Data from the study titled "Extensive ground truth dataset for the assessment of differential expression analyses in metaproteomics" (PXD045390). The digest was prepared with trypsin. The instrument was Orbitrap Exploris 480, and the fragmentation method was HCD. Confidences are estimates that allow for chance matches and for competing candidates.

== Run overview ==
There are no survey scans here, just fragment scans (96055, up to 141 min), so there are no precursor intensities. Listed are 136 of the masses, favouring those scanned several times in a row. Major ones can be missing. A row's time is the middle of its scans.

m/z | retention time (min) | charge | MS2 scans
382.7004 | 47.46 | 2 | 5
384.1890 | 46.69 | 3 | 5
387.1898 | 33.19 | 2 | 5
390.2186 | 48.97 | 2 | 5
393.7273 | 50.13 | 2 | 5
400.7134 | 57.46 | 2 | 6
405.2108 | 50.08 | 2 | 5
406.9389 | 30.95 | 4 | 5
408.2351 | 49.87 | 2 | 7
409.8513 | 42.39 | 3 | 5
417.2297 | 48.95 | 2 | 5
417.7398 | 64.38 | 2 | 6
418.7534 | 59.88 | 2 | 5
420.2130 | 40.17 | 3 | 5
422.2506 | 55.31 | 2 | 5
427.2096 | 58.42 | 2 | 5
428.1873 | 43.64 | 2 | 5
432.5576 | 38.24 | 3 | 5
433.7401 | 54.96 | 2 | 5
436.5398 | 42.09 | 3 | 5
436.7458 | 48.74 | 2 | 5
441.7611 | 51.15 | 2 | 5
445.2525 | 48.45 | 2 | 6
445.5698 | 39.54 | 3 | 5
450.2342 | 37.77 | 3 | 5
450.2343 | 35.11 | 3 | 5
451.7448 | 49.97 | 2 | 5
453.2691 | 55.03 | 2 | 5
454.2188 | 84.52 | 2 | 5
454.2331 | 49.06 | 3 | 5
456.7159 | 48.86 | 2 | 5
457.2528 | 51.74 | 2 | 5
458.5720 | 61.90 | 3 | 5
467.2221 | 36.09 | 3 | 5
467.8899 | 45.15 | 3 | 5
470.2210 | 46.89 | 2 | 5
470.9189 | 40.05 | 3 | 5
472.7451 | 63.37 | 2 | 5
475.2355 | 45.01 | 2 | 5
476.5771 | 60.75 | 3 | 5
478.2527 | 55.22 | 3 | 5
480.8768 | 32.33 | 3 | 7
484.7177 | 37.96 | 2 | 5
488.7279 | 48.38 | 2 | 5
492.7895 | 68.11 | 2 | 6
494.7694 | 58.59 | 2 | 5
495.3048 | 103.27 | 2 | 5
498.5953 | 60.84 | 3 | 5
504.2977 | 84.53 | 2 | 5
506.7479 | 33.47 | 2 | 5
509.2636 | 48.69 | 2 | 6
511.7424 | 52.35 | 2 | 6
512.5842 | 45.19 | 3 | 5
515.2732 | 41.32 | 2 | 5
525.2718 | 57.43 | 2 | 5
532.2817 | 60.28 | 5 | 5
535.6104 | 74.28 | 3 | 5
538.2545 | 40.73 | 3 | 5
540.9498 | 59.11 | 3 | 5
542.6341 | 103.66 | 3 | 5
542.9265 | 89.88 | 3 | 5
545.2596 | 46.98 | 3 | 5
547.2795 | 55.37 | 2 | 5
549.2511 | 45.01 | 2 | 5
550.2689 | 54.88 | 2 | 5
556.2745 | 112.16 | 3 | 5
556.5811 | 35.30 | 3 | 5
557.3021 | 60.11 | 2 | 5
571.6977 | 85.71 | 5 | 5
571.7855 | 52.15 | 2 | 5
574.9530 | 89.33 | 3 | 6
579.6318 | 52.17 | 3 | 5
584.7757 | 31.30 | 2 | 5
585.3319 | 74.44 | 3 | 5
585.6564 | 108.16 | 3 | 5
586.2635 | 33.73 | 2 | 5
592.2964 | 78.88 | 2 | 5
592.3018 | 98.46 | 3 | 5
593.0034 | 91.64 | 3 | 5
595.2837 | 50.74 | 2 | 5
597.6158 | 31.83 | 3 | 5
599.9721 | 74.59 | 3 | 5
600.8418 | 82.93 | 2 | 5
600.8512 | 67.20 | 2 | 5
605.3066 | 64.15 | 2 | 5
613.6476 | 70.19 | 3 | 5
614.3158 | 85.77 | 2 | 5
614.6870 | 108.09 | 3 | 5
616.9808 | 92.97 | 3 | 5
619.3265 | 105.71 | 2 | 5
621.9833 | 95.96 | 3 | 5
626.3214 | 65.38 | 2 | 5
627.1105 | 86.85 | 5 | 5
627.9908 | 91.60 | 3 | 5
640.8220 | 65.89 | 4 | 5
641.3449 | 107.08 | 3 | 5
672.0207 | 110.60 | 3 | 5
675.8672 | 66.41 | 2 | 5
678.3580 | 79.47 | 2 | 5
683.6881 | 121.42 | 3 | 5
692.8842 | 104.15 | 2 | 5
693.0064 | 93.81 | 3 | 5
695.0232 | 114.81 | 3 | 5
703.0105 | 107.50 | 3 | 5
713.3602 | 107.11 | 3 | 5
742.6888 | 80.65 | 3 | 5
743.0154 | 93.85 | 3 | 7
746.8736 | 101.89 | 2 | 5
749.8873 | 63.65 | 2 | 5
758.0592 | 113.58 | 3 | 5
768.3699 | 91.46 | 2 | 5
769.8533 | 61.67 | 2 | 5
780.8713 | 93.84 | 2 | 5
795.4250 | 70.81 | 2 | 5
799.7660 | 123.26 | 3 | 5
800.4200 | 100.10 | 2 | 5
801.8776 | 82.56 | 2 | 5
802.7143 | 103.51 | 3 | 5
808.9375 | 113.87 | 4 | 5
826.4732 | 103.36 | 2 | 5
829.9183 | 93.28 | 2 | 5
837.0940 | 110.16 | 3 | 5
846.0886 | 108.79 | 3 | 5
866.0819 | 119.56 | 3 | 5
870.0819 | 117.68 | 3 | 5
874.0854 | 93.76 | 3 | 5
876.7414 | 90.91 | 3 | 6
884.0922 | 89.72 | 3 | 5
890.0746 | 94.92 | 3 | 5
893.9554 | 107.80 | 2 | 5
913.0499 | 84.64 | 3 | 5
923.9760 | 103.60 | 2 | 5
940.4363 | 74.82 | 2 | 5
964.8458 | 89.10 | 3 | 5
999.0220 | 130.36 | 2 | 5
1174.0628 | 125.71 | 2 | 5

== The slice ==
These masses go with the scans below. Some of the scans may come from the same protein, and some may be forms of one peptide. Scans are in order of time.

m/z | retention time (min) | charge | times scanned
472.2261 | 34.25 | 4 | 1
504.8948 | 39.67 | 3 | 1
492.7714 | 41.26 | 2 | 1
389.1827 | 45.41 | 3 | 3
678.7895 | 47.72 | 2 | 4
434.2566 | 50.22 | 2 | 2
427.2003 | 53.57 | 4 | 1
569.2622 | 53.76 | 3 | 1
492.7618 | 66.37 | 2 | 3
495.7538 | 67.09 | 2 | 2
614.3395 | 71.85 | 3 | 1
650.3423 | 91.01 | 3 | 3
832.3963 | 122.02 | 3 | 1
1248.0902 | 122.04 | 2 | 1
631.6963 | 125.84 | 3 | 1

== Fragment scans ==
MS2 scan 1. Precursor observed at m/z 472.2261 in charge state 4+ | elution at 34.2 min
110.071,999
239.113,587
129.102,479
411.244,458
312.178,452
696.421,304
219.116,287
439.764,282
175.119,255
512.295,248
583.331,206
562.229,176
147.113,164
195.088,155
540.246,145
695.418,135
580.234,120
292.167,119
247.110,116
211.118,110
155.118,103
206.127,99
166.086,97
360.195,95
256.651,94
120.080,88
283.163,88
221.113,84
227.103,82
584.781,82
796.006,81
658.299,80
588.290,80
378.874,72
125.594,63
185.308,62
Identified fragments: y1 +R 175.119, y2 +H 312.178, y3 +V 411.244, y3^2 206.127, y4 +T 512.295, y4^2 256.651, y5 +A 583.331, y5^2 292.167, y9^2 540.246, b2 +HT 239.113, b5 +PED 580.234, y5-H2O^2 283.163, b5-H2O 562.229, a2 211.118, internal PE 227.103, immonium H 110.071
Best match: HTPEDVKHDEDATVHR
Estimated confidence: almost certain
Source protein: Member of rubrerythrin family of electron transporters (mbfA, Q1MMP9, Rhizobium johnstonii)

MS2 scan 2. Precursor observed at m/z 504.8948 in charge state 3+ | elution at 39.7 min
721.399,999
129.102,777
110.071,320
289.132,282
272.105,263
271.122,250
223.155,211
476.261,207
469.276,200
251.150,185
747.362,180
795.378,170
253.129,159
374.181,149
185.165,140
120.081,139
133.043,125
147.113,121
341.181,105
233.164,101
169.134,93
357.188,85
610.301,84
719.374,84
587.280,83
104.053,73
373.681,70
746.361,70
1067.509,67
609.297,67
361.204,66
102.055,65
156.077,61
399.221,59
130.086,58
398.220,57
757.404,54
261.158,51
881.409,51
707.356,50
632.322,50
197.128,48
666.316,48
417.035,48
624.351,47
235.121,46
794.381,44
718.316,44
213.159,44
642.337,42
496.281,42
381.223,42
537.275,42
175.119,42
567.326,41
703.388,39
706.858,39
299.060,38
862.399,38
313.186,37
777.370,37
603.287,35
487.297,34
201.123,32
Identified fragments: y1 +R 175.119, y4 +QAY 537.275, y5 +E 666.316, y6 +E 795.378, b5 587.280, b6 +M 718.316, immonium E 102.055, immonium M 104.053
Best match: RETEAMEEQAYR
Estimated confidence: more likely than not
Source protein: Member of rubrerythrin family of electron transporters (mbfA, Q1MMP9, Rhizobium johnstonii), if the peptide is right

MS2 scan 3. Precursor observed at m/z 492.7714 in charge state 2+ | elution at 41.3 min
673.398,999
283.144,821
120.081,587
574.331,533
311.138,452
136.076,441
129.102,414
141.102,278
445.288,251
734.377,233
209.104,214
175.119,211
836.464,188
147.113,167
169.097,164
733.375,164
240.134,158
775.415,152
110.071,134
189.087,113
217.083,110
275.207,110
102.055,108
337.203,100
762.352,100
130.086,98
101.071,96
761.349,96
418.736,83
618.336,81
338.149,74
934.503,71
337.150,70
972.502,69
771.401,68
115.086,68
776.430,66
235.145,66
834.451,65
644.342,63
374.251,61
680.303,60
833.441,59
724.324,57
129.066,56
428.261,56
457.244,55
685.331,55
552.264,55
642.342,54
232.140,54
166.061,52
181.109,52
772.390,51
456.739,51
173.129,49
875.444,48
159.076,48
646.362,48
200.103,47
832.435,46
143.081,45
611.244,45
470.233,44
Identified fragments: y1 +R 175.119, y3 +AK 374.251, y4 +A 445.288, y5 +E 574.331, y6 +V 673.398, y6^2 337.203, y7 +Y 836.464, y7^2 418.736, b2 +FY 311.138, y4-NH3 428.261, a2 283.144, internal AA-CO 115.086, internal AA 143.081, immonium E 102.055, immonium F 120.081, immonium Y 136.076
Best match: FYVEAAKR via the M+1 peak
Estimated confidence: almost certain
Source protein: Member of rubrerythrin family of electron transporters (mbfA, Q1MMP9, Rhizobium johnstonii)

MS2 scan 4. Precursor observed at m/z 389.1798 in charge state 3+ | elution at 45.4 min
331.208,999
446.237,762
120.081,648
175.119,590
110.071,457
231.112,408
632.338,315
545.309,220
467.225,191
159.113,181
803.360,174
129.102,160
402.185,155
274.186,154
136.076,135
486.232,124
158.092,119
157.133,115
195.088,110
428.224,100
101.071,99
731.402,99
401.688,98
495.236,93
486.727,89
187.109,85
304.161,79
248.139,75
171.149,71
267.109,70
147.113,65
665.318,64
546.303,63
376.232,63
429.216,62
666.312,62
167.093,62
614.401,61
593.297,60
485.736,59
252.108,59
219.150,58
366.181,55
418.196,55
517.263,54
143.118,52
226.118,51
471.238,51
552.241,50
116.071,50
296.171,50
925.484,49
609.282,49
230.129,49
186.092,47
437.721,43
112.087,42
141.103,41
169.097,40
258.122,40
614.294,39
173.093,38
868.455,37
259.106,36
Identified fragments: y1 +R 175.119, y2 +E 304.161, y3 +Y 467.225, y4 +F 614.294, b2 +EH 267.109, b3 +V 366.181, b5 +EG 552.241, y1-NH3 158.092, immonium H 110.071, immonium R-NH3 112.087, immonium F 120.081, immonium Y 136.076
Best match: EHVEGFYER
Estimated confidence: more likely than not
Source protein: Member of rubrerythrin family of electron transporters (mbfA, Q1MMP9, Rhizobium johnstonii), if the peptide is right

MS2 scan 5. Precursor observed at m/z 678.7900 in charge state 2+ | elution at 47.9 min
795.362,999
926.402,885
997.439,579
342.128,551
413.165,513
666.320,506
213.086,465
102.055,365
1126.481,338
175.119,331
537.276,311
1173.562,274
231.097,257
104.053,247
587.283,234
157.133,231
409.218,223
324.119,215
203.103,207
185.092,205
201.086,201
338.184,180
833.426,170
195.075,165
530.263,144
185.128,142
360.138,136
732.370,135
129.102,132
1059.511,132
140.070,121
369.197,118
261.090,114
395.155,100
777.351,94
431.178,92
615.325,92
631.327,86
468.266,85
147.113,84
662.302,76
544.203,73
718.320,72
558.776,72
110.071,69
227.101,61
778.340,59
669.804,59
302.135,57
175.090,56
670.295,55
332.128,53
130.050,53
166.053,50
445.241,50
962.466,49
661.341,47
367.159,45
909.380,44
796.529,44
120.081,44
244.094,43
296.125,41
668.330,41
Identified fragments: y1 +R 175.119, y2 +Y 338.184, y3 +A 409.218, y4 +Q 537.276, y5 +E 666.320, y6 +E 795.362, y7 +M 926.402, y8 +A 997.439, y9 +E 1126.481, b2 +ET 231.097, b3 +E 360.138, b4 +A 431.178, y6-H2O 777.351, y6-NH3 778.340, y7-NH3 909.380, b2-H2O 213.086, b3-H2O 342.128, b4-H2O 413.165, b5-H2O 544.203, a1 102.055, a2 203.103, internal EA 201.086, internal ME 261.090, internal TEA 302.135, internal EAM 332.128, immonium M 104.053
Best match: ETEAMEEQAYR
Estimated confidence: almost certain
Source protein: Member of rubrerythrin family of electron transporters (mbfA, Q1MMP9, Rhizobium johnstonii)
Likely interfering peptide: ALGGPETTYVGHR, charge 2, m/z 679.34; its peaks: b2 185.128, y3 369.197, y4 468.266, y5 631.327, y7 833.426, y8 962.466, y11 1173.562

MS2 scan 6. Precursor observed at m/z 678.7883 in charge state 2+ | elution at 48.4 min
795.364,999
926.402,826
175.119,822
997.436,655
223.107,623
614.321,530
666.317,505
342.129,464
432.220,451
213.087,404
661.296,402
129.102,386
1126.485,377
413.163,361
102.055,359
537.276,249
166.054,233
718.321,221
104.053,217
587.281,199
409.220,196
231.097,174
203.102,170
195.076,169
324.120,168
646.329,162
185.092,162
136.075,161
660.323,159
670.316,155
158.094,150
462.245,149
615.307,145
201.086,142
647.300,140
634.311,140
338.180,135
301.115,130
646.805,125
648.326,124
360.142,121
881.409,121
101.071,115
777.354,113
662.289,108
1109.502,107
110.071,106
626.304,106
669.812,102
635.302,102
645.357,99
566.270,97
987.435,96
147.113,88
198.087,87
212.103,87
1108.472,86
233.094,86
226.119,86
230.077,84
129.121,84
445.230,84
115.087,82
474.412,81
The same precursor as scan 5 and at about the same time. The peaks in common include scan 5's y2, y3, y4, y5, y6, y7, y8 and y9.
Identified fragments: y1 +R 175.119, y2 +Y 338.180, y3 +A 409.220, y4 +Q 537.276, y5 +E 666.317, y6 +E 795.364, y7 +M 926.402, y8 +A 997.436, y9 +E 1126.485, b2 +ET 231.097, b3 +E 360.142, y1-NH3 158.094, y6-H2O 777.354, y9-H2O 1108.472, b2-H2O 213.087, b3-H2O 342.129, b4-H2O 413.163, a1 102.055, a2 203.102, internal EA 201.086, immonium Q 101.071, immonium M 104.053, immonium Y 136.075
Best match: ETEAMEEQAYR
Estimated confidence: almost certain
Source protein: Member of rubrerythrin family of electron transporters (mbfA, Q1MMP9, Rhizobium johnstonii)

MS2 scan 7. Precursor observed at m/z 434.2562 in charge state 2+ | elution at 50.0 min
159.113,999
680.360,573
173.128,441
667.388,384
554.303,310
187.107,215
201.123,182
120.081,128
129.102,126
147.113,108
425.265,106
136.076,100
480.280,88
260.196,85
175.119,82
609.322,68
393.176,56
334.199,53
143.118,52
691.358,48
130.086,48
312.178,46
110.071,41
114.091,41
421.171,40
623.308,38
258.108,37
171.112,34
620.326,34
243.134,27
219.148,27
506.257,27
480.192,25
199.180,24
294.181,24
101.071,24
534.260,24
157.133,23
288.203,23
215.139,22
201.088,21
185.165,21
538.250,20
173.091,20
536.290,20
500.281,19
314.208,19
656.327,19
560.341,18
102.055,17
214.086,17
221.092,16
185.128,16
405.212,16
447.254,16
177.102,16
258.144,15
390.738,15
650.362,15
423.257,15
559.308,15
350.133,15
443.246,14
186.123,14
Identified fragments: y1 +R 175.119, y2 +H 312.178, y3 +I 425.265, y4 +E 554.303, y5 +I 667.388, y5^2 334.199, y6^2 +L 390.738, b2 +SL 201.123, b3 +I 314.208, b4 +E 443.246, y4-H2O 536.290, y5-NH3 650.362, a2 173.128, immonium E 102.055, immonium H 110.071
Best match: SLIEIHR
Estimated confidence: highly likely
Source protein: Member of rubrerythrin family of electron transporters (mbfA, Q1MMP9, Rhizobium johnstonii)

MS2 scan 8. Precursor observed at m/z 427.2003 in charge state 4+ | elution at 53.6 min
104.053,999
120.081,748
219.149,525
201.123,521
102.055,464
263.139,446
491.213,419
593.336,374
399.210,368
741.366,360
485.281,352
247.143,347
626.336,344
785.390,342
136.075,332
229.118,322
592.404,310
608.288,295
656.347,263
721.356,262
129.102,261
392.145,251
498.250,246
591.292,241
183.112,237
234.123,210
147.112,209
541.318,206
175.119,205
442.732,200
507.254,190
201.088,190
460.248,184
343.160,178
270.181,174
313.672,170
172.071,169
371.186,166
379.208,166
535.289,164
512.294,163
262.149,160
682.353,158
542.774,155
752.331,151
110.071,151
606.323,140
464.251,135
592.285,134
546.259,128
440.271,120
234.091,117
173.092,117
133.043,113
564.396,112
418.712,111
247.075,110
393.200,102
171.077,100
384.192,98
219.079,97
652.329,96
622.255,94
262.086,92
Identified fragments: y1 +K 147.112, y3 +HR 440.271, y4 +T 541.318, y5 +D 656.347, y6 +E 785.390, y6^2 393.200, y7^2 +V 442.732, y8^2 +E 507.254, y9^2 +A 542.774, y10^2 +M 608.288, b2 +VF 247.143, b4 +ED 491.213, b5 +M 622.255, y1-H2O 129.102, y6-H2O^2 384.192, y8-H2O^2 498.250, a2 219.149, internal FED 392.145, immonium E 102.055, immonium M 104.053, immonium H 110.071, immonium F 120.081
Best match: VFEDMAEVEDTHRK
Estimated confidence: almost certain
Source protein: Member of rubrerythrin family of electron transporters (mbfA, Q1MMP9, Rhizobium johnstonii)

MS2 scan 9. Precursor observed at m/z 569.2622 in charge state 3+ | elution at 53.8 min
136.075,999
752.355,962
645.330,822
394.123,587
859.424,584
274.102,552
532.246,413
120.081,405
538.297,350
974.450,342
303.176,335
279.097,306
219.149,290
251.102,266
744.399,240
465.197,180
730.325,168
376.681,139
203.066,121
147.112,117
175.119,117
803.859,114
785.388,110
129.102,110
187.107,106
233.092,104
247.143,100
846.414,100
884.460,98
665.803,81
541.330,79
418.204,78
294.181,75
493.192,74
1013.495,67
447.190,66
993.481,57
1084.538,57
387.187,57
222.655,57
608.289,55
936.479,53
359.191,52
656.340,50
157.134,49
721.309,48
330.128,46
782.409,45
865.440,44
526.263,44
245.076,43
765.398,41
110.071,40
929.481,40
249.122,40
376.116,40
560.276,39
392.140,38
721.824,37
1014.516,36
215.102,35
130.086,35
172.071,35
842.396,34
The same neutral mass as scan 8, in a different charge state and at about the same time. Recurring here: scan 8's b2, y1, y5, y6 and y10^2.
Identified fragments: y1 +K 147.112, y5 656.340, y6 +E 785.388, y7 +V 884.460, y8 +E 1013.495, y9 +A 1084.538, y10^2 +M 608.289, y11^2 +D 665.803, y12^2 +E 730.325, y13^2 +F 803.859, b2 +VF 247.143, y1-H2O 129.102, y1-NH3 130.086, a2 219.149, immonium H 110.071, immonium F 120.081
Best match: VFEDMAEVEDTHRK
Estimated confidence: highly likely
Source protein: Member of rubrerythrin family of electron transporters (mbfA, Q1MMP9, Rhizobium johnstonii)
Likely interfering peptide: YDDVLNDQR, charge 2, m/z 569.26; its peaks: y1 175.119, b2 279.097, y2 303.176, b3 394.123, y3 418.204, b4 493.192, y4 532.246, y5 645.330, y6 744.399, y7 859.424, y8 974.450

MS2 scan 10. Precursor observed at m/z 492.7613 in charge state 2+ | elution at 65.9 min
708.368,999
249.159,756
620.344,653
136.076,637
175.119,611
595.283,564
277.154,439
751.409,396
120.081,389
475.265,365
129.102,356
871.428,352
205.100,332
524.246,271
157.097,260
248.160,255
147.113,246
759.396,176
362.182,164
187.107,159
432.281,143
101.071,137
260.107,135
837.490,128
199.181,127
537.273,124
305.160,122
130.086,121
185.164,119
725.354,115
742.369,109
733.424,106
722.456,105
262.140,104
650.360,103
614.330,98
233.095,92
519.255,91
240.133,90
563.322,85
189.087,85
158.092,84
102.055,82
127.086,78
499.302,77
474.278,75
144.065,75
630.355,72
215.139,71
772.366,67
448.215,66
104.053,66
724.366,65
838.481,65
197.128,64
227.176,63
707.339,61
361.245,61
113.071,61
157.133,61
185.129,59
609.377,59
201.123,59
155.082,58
Identified fragments: y1 +R 175.119, y4 +YAD 524.246, y5 +A 595.283, y6 +L 708.368, y7 +Y 871.428, b2 +IY 277.154, y1-NH3 158.092, a2 249.159, immonium Y 136.076
Best match: IYLAYADR
Estimated confidence: almost certain
Source protein: Member of rubrerythrin family of electron transporters (mbfA, Q1MMP9, Rhizobium johnstonii)
Likely interfering peptide: QKIEDQIGMAITK, charge 3, m/z 492.27; its peaks: y1 147.113, y2 248.160, y3 361.245, y4 432.281, y5 563.322, y6 620.344, y7 733.424, b6 742.369

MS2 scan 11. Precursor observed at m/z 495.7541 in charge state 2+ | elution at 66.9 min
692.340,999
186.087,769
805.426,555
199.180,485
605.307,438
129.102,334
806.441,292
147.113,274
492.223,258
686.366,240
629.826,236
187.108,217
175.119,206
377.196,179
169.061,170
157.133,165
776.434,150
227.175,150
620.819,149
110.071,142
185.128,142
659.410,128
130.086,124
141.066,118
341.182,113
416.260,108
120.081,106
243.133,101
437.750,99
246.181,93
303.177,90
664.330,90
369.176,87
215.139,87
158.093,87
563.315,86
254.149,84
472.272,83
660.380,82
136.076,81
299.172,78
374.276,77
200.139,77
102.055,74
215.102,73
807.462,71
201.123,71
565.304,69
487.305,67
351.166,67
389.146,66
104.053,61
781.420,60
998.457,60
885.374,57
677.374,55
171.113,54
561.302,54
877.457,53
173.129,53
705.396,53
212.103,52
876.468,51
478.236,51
Identified fragments: y1 +R 175.119, y3 +AM 377.196, y4 +D 492.223, y5 +L 605.307, y6 +S 692.340, y7 +L 805.426, b2 +AN 186.087, b3 +L 299.172, b2-NH3 169.061, b4-NH3 369.176, a2 158.093, immonium M 104.053
Best match: ANLSLDAMR
Estimated confidence: almost certain
Source protein: Member of rubrerythrin family of electron transporters (mbfA, Q1MMP9, Rhizobium johnstonii)

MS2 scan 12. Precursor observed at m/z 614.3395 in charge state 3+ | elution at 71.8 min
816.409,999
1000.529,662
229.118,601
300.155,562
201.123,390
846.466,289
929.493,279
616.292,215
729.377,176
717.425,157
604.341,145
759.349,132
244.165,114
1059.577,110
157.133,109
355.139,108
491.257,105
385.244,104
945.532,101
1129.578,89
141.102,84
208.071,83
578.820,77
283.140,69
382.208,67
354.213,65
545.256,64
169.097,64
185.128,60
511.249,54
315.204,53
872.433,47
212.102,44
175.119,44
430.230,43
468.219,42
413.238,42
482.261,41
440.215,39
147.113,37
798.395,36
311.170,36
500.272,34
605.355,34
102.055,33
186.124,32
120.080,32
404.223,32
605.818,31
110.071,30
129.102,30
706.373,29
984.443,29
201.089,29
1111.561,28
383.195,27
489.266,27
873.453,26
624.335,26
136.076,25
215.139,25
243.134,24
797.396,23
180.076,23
Identified fragments: no assignments
Best match: no peptide assigned
Several fragments fit a peptide of similar m/z: VEAISLADDAPK, charge 2, m/z 614.82; its peaks: y1 147.113, b2 229.118, y2 244.165, b3 300.155, y3 315.204, b4 413.238, y4 430.230, b5 500.272, y5 545.256, y6 616.292, y7 729.377, y8 816.409, y9 929.493, y10 1000.529, y11 1129.578

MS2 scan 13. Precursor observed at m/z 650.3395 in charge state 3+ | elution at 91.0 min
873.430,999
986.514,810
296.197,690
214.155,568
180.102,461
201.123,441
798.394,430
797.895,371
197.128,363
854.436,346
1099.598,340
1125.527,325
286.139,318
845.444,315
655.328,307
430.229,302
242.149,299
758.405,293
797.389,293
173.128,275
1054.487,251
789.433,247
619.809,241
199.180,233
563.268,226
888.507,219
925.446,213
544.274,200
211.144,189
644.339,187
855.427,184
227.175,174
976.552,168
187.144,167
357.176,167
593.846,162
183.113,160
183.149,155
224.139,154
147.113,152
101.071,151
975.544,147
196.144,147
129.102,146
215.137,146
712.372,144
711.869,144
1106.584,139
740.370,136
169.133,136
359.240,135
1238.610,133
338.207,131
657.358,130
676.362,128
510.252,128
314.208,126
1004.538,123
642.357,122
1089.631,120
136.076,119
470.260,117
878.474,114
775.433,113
Identified fragments: y3 +IAR 359.240, y6 +HED 740.370, y7 +G 797.389, y8 +Q 925.446, y9 +E 1054.487, y10 +A 1125.527, y10^2 563.268, y11 +L 1238.610, y11^2 619.809, y12^2 +A 655.328, y13^2 +L 711.869, y15^2 +GD 797.895, y16^2 +L 854.436, b2 +QL 242.149, b2-H2O 224.139, b3-NH3 338.207, b5-NH3 510.252, a1 101.071, a2 214.155, prec-H2O^3 644.339, internal LGD 286.139, internal GDLA 357.176, y13^2 M+1 712.372, y15^2 M+1 798.394
Best match: QLLGDLALAEQGHEDIAR
Estimated confidence: almost certain
Source protein: Member of rubrerythrin family of electron transporters (mbfA, Q1MMP9, Rhizobium johnstonii)
Likely interfering peptide: VTILDTINPDAK, charge 2, m/z 650.36; its peaks: y1 147.113, b2 201.123, b3 314.208, y4 430.229, y5 544.274, y6 657.358, y7 758.405, y8 873.430, y9 986.514, y10 1099.598

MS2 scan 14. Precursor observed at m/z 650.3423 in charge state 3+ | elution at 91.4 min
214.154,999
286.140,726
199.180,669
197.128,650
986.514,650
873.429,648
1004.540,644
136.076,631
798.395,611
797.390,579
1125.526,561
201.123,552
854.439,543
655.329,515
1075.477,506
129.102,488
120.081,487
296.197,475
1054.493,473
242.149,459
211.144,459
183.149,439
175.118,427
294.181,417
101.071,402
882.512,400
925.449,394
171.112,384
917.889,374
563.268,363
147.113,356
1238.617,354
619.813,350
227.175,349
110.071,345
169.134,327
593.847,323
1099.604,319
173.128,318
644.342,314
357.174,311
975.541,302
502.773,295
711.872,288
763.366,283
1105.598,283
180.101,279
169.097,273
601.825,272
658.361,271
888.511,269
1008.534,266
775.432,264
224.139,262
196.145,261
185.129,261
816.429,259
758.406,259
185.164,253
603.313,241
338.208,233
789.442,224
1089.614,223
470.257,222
The same precursor as scan 13 and at about the same time. Shared peaks include scan 13's y9, y10, y10^2, y11, y11^2, y12^2, y13^2 and y16^2.
Identified fragments: y1 +R 175.118, y5 603.313, y7 +GH 797.390, y8 +Q 925.449, y9 +E 1054.493, y10 +A 1125.526, y10^2 563.268, y11 +L 1238.617, y11^2 619.813, y12^2 +A 655.329, y13^2 +L 711.872, y16^2 +LGD 854.439, b2 +QL 242.149, b2-H2O 224.139, b3-NH3 338.208, a1 101.071, a2 214.154, prec-H2O^3 644.342, internal LGD 286.140, immonium H 110.071
Best match: QLLGDLALAEQGHEDIAR
Estimated confidence: almost certain
Source protein: Member of rubrerythrin family of electron transporters (mbfA, Q1MMP9, Rhizobium johnstonii)
Likely interfering peptide: VTILDTINPDAK, charge 2, m/z 650.36; its peaks: y1 147.113, b2 201.123, y7 758.406, y8 873.429, y9 986.514, y10 1099.604

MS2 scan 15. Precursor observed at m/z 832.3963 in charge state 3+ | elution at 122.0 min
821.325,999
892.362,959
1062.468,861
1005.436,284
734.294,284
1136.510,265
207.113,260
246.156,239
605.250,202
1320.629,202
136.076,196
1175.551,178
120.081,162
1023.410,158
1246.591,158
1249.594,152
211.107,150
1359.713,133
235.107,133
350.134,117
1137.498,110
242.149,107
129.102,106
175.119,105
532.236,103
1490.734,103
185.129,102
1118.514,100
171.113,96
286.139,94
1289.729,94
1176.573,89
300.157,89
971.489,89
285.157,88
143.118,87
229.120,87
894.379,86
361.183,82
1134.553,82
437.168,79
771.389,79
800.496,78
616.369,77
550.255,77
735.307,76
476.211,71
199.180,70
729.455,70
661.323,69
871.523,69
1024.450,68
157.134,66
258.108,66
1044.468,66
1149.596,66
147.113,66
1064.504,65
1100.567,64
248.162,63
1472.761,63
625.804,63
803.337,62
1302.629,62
Identified fragments: y1 +R 175.119, y2 +A 246.156, y3 +D 361.183, y4 +D 476.211, y5 +E 605.250, y6 +E 734.294, y7 +S 821.325, y8 +A 892.362, y9 +I 1005.436, y10 +G 1062.468, y11 +L 1175.551, y12 +A 1246.591, y14 +IL 1472.761, b2 +SF 235.107, b3 +D 350.134, b4 +S 437.168, b5 +L 550.255, b8 +SEQ 894.379, b10 +EI 1136.510, b11 +L 1249.594, b12 +A 1320.629, b14 +LG 1490.734, y10-H2O 1044.468, b5-H2O 532.236, b12-H2O 1302.629, a2 207.113, internal LG-CO 143.118, internal LA-CO 157.134, internal LG 171.113, internal LA 185.129, internal ALG 242.149, internal EQ 258.108, immonium F 120.081
Best match: SFDSLSEQEILALGIASEEDDAR
Estimated confidence: almost certain
Source protein: Member of rubrerythrin family of electron transporters (mbfA, Q1MMP9, Rhizobium johnstonii)
Likely interfering peptide: EGVIGATSQQYPLM(+15.99)MAALGVEAIK, charge 3, m/z 831.77; its peaks: y1 147.113, b3 286.139, y6 616.369, y9 871.523, y11 1149.596

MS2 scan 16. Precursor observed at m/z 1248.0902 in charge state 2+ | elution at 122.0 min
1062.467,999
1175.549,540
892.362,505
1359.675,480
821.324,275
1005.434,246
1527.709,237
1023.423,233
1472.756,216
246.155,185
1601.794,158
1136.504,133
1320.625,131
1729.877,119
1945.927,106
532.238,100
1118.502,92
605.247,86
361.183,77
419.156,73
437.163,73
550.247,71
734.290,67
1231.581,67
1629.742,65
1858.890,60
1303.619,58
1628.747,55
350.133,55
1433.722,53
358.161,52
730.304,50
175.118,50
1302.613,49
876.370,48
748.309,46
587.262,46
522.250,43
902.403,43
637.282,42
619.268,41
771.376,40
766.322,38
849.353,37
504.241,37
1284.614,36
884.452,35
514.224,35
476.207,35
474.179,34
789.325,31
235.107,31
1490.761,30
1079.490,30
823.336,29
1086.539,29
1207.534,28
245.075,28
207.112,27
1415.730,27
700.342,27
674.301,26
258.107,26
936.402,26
Same neutral mass as scan 15, at another charge and at about the same time. Shared peaks include that scan's y5, y6, y7, y8, y9, y10, y11 and y14.
Identified fragments: y1 +R 175.118, y2 +A 246.155, y3 +D 361.183, y4 +D 476.207, y5 +E 605.247, y6 +E 734.290, y7 +S 821.324, y8 +A 892.362, y9 +I 1005.434, y10 +G 1062.467, y11 +L 1175.549, y13 +LA 1359.675, y14 +I 1472.756, y15 +E 1601.794, y17 +EQ 1858.890, y18 +S 1945.927, b2 +SF 235.107, b3 +D 350.133, b4 +S 437.163, b5 +L 550.247, b6 +S 637.282, b7 +E 766.322, b9 +QE 1023.423, b10 +I 1136.504, b12 +LA 1320.625, b13 +L 1433.722, b4-H2O 419.156, b5-H2O 532.238, b6-H2O 619.268, b7-H2O 748.309, b8-H2O 876.370, b10-H2O 1118.502, b11-H2O 1231.581, b12-H2O 1302.613, a2 207.112, a5 522.250, internal ED 245.075, internal EQ 258.107, internal SEQE 474.179, b12-H2O M+1 1303.619
Best match: SFDSLSEQEILALGIASEEDDAR
Estimated confidence: almost certain
Source protein: Member of rubrerythrin family of electron transporters (mbfA, Q1MMP9, Rhizobium johnstonii)

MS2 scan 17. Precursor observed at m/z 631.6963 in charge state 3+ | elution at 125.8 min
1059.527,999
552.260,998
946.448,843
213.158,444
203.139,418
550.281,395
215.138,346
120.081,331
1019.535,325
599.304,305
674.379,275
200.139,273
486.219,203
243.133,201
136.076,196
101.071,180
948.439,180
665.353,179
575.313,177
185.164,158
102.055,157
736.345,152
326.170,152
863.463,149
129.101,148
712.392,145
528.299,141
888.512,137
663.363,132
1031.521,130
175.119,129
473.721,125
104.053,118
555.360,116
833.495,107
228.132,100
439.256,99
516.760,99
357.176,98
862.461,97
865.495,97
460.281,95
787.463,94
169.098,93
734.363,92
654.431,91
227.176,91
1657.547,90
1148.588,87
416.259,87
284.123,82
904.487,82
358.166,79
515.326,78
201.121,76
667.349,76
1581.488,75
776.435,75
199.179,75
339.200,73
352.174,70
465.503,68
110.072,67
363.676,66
Identified fragments: y1 +R 175.119, y4 +TIA 460.281, y5 +D 575.313, y6 +V 674.379, y7 +I 787.463, y8 +T 888.512, b2 +VL 213.158, a2 185.164, immonium E 102.055
Best match: VLVPAPGELETIVDTIAR
Estimated confidence: highly likely
Source protein: AsnC transcriptional regulator (RL0194, Q1MMW9, Rhizobium johnstonii)

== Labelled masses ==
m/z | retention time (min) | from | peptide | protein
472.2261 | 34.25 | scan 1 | HTPEDVKHDEDATVHR | mbfA
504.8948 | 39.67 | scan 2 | RETEAMEEQAYR (uncertain) | mbfA, if the peptide is right
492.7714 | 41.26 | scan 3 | FYVEAAKR via the M+1 peak | mbfA
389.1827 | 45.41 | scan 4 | EHVEGFYER (uncertain) | mbfA, if the peptide is right
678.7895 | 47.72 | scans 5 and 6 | ETEAMEEQAYR | mbfA
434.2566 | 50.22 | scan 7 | SLIEIHR | mbfA
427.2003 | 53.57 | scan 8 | VFEDMAEVEDTHRK | mbfA
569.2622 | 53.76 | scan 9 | VFEDMAEVEDTHRK | mbfA
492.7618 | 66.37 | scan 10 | IYLAYADR | mbfA
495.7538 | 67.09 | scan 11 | ANLSLDAMR | mbfA
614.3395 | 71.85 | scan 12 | unknown | -
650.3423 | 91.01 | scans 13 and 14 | QLLGDLALAEQGHEDIAR | mbfA
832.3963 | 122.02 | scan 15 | SFDSLSEQEILALGIASEEDDAR | mbfA
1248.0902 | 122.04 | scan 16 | SFDSLSEQEILALGIASEEDDAR | mbfA
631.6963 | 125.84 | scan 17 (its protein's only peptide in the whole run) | VLVPAPGELETIVDTIAR | AsnC transcriptional regulator (Q1MMW9) (rests on one peptide)

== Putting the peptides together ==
- Scans 1, 3, 5, 6, 7, 8, 9, 10, 11, 13, 14, 15 and 16: 9 peptides of Member of rubrerythrin family of electron transporters (mbfA, Q1MMP9, Rhizobium johnstonii). These scans cover residues 12-42, 53-73, 101-109, 111-129, 137-154 and 160-175 of its 327 residues. Scans 2 and 4 may belong here too.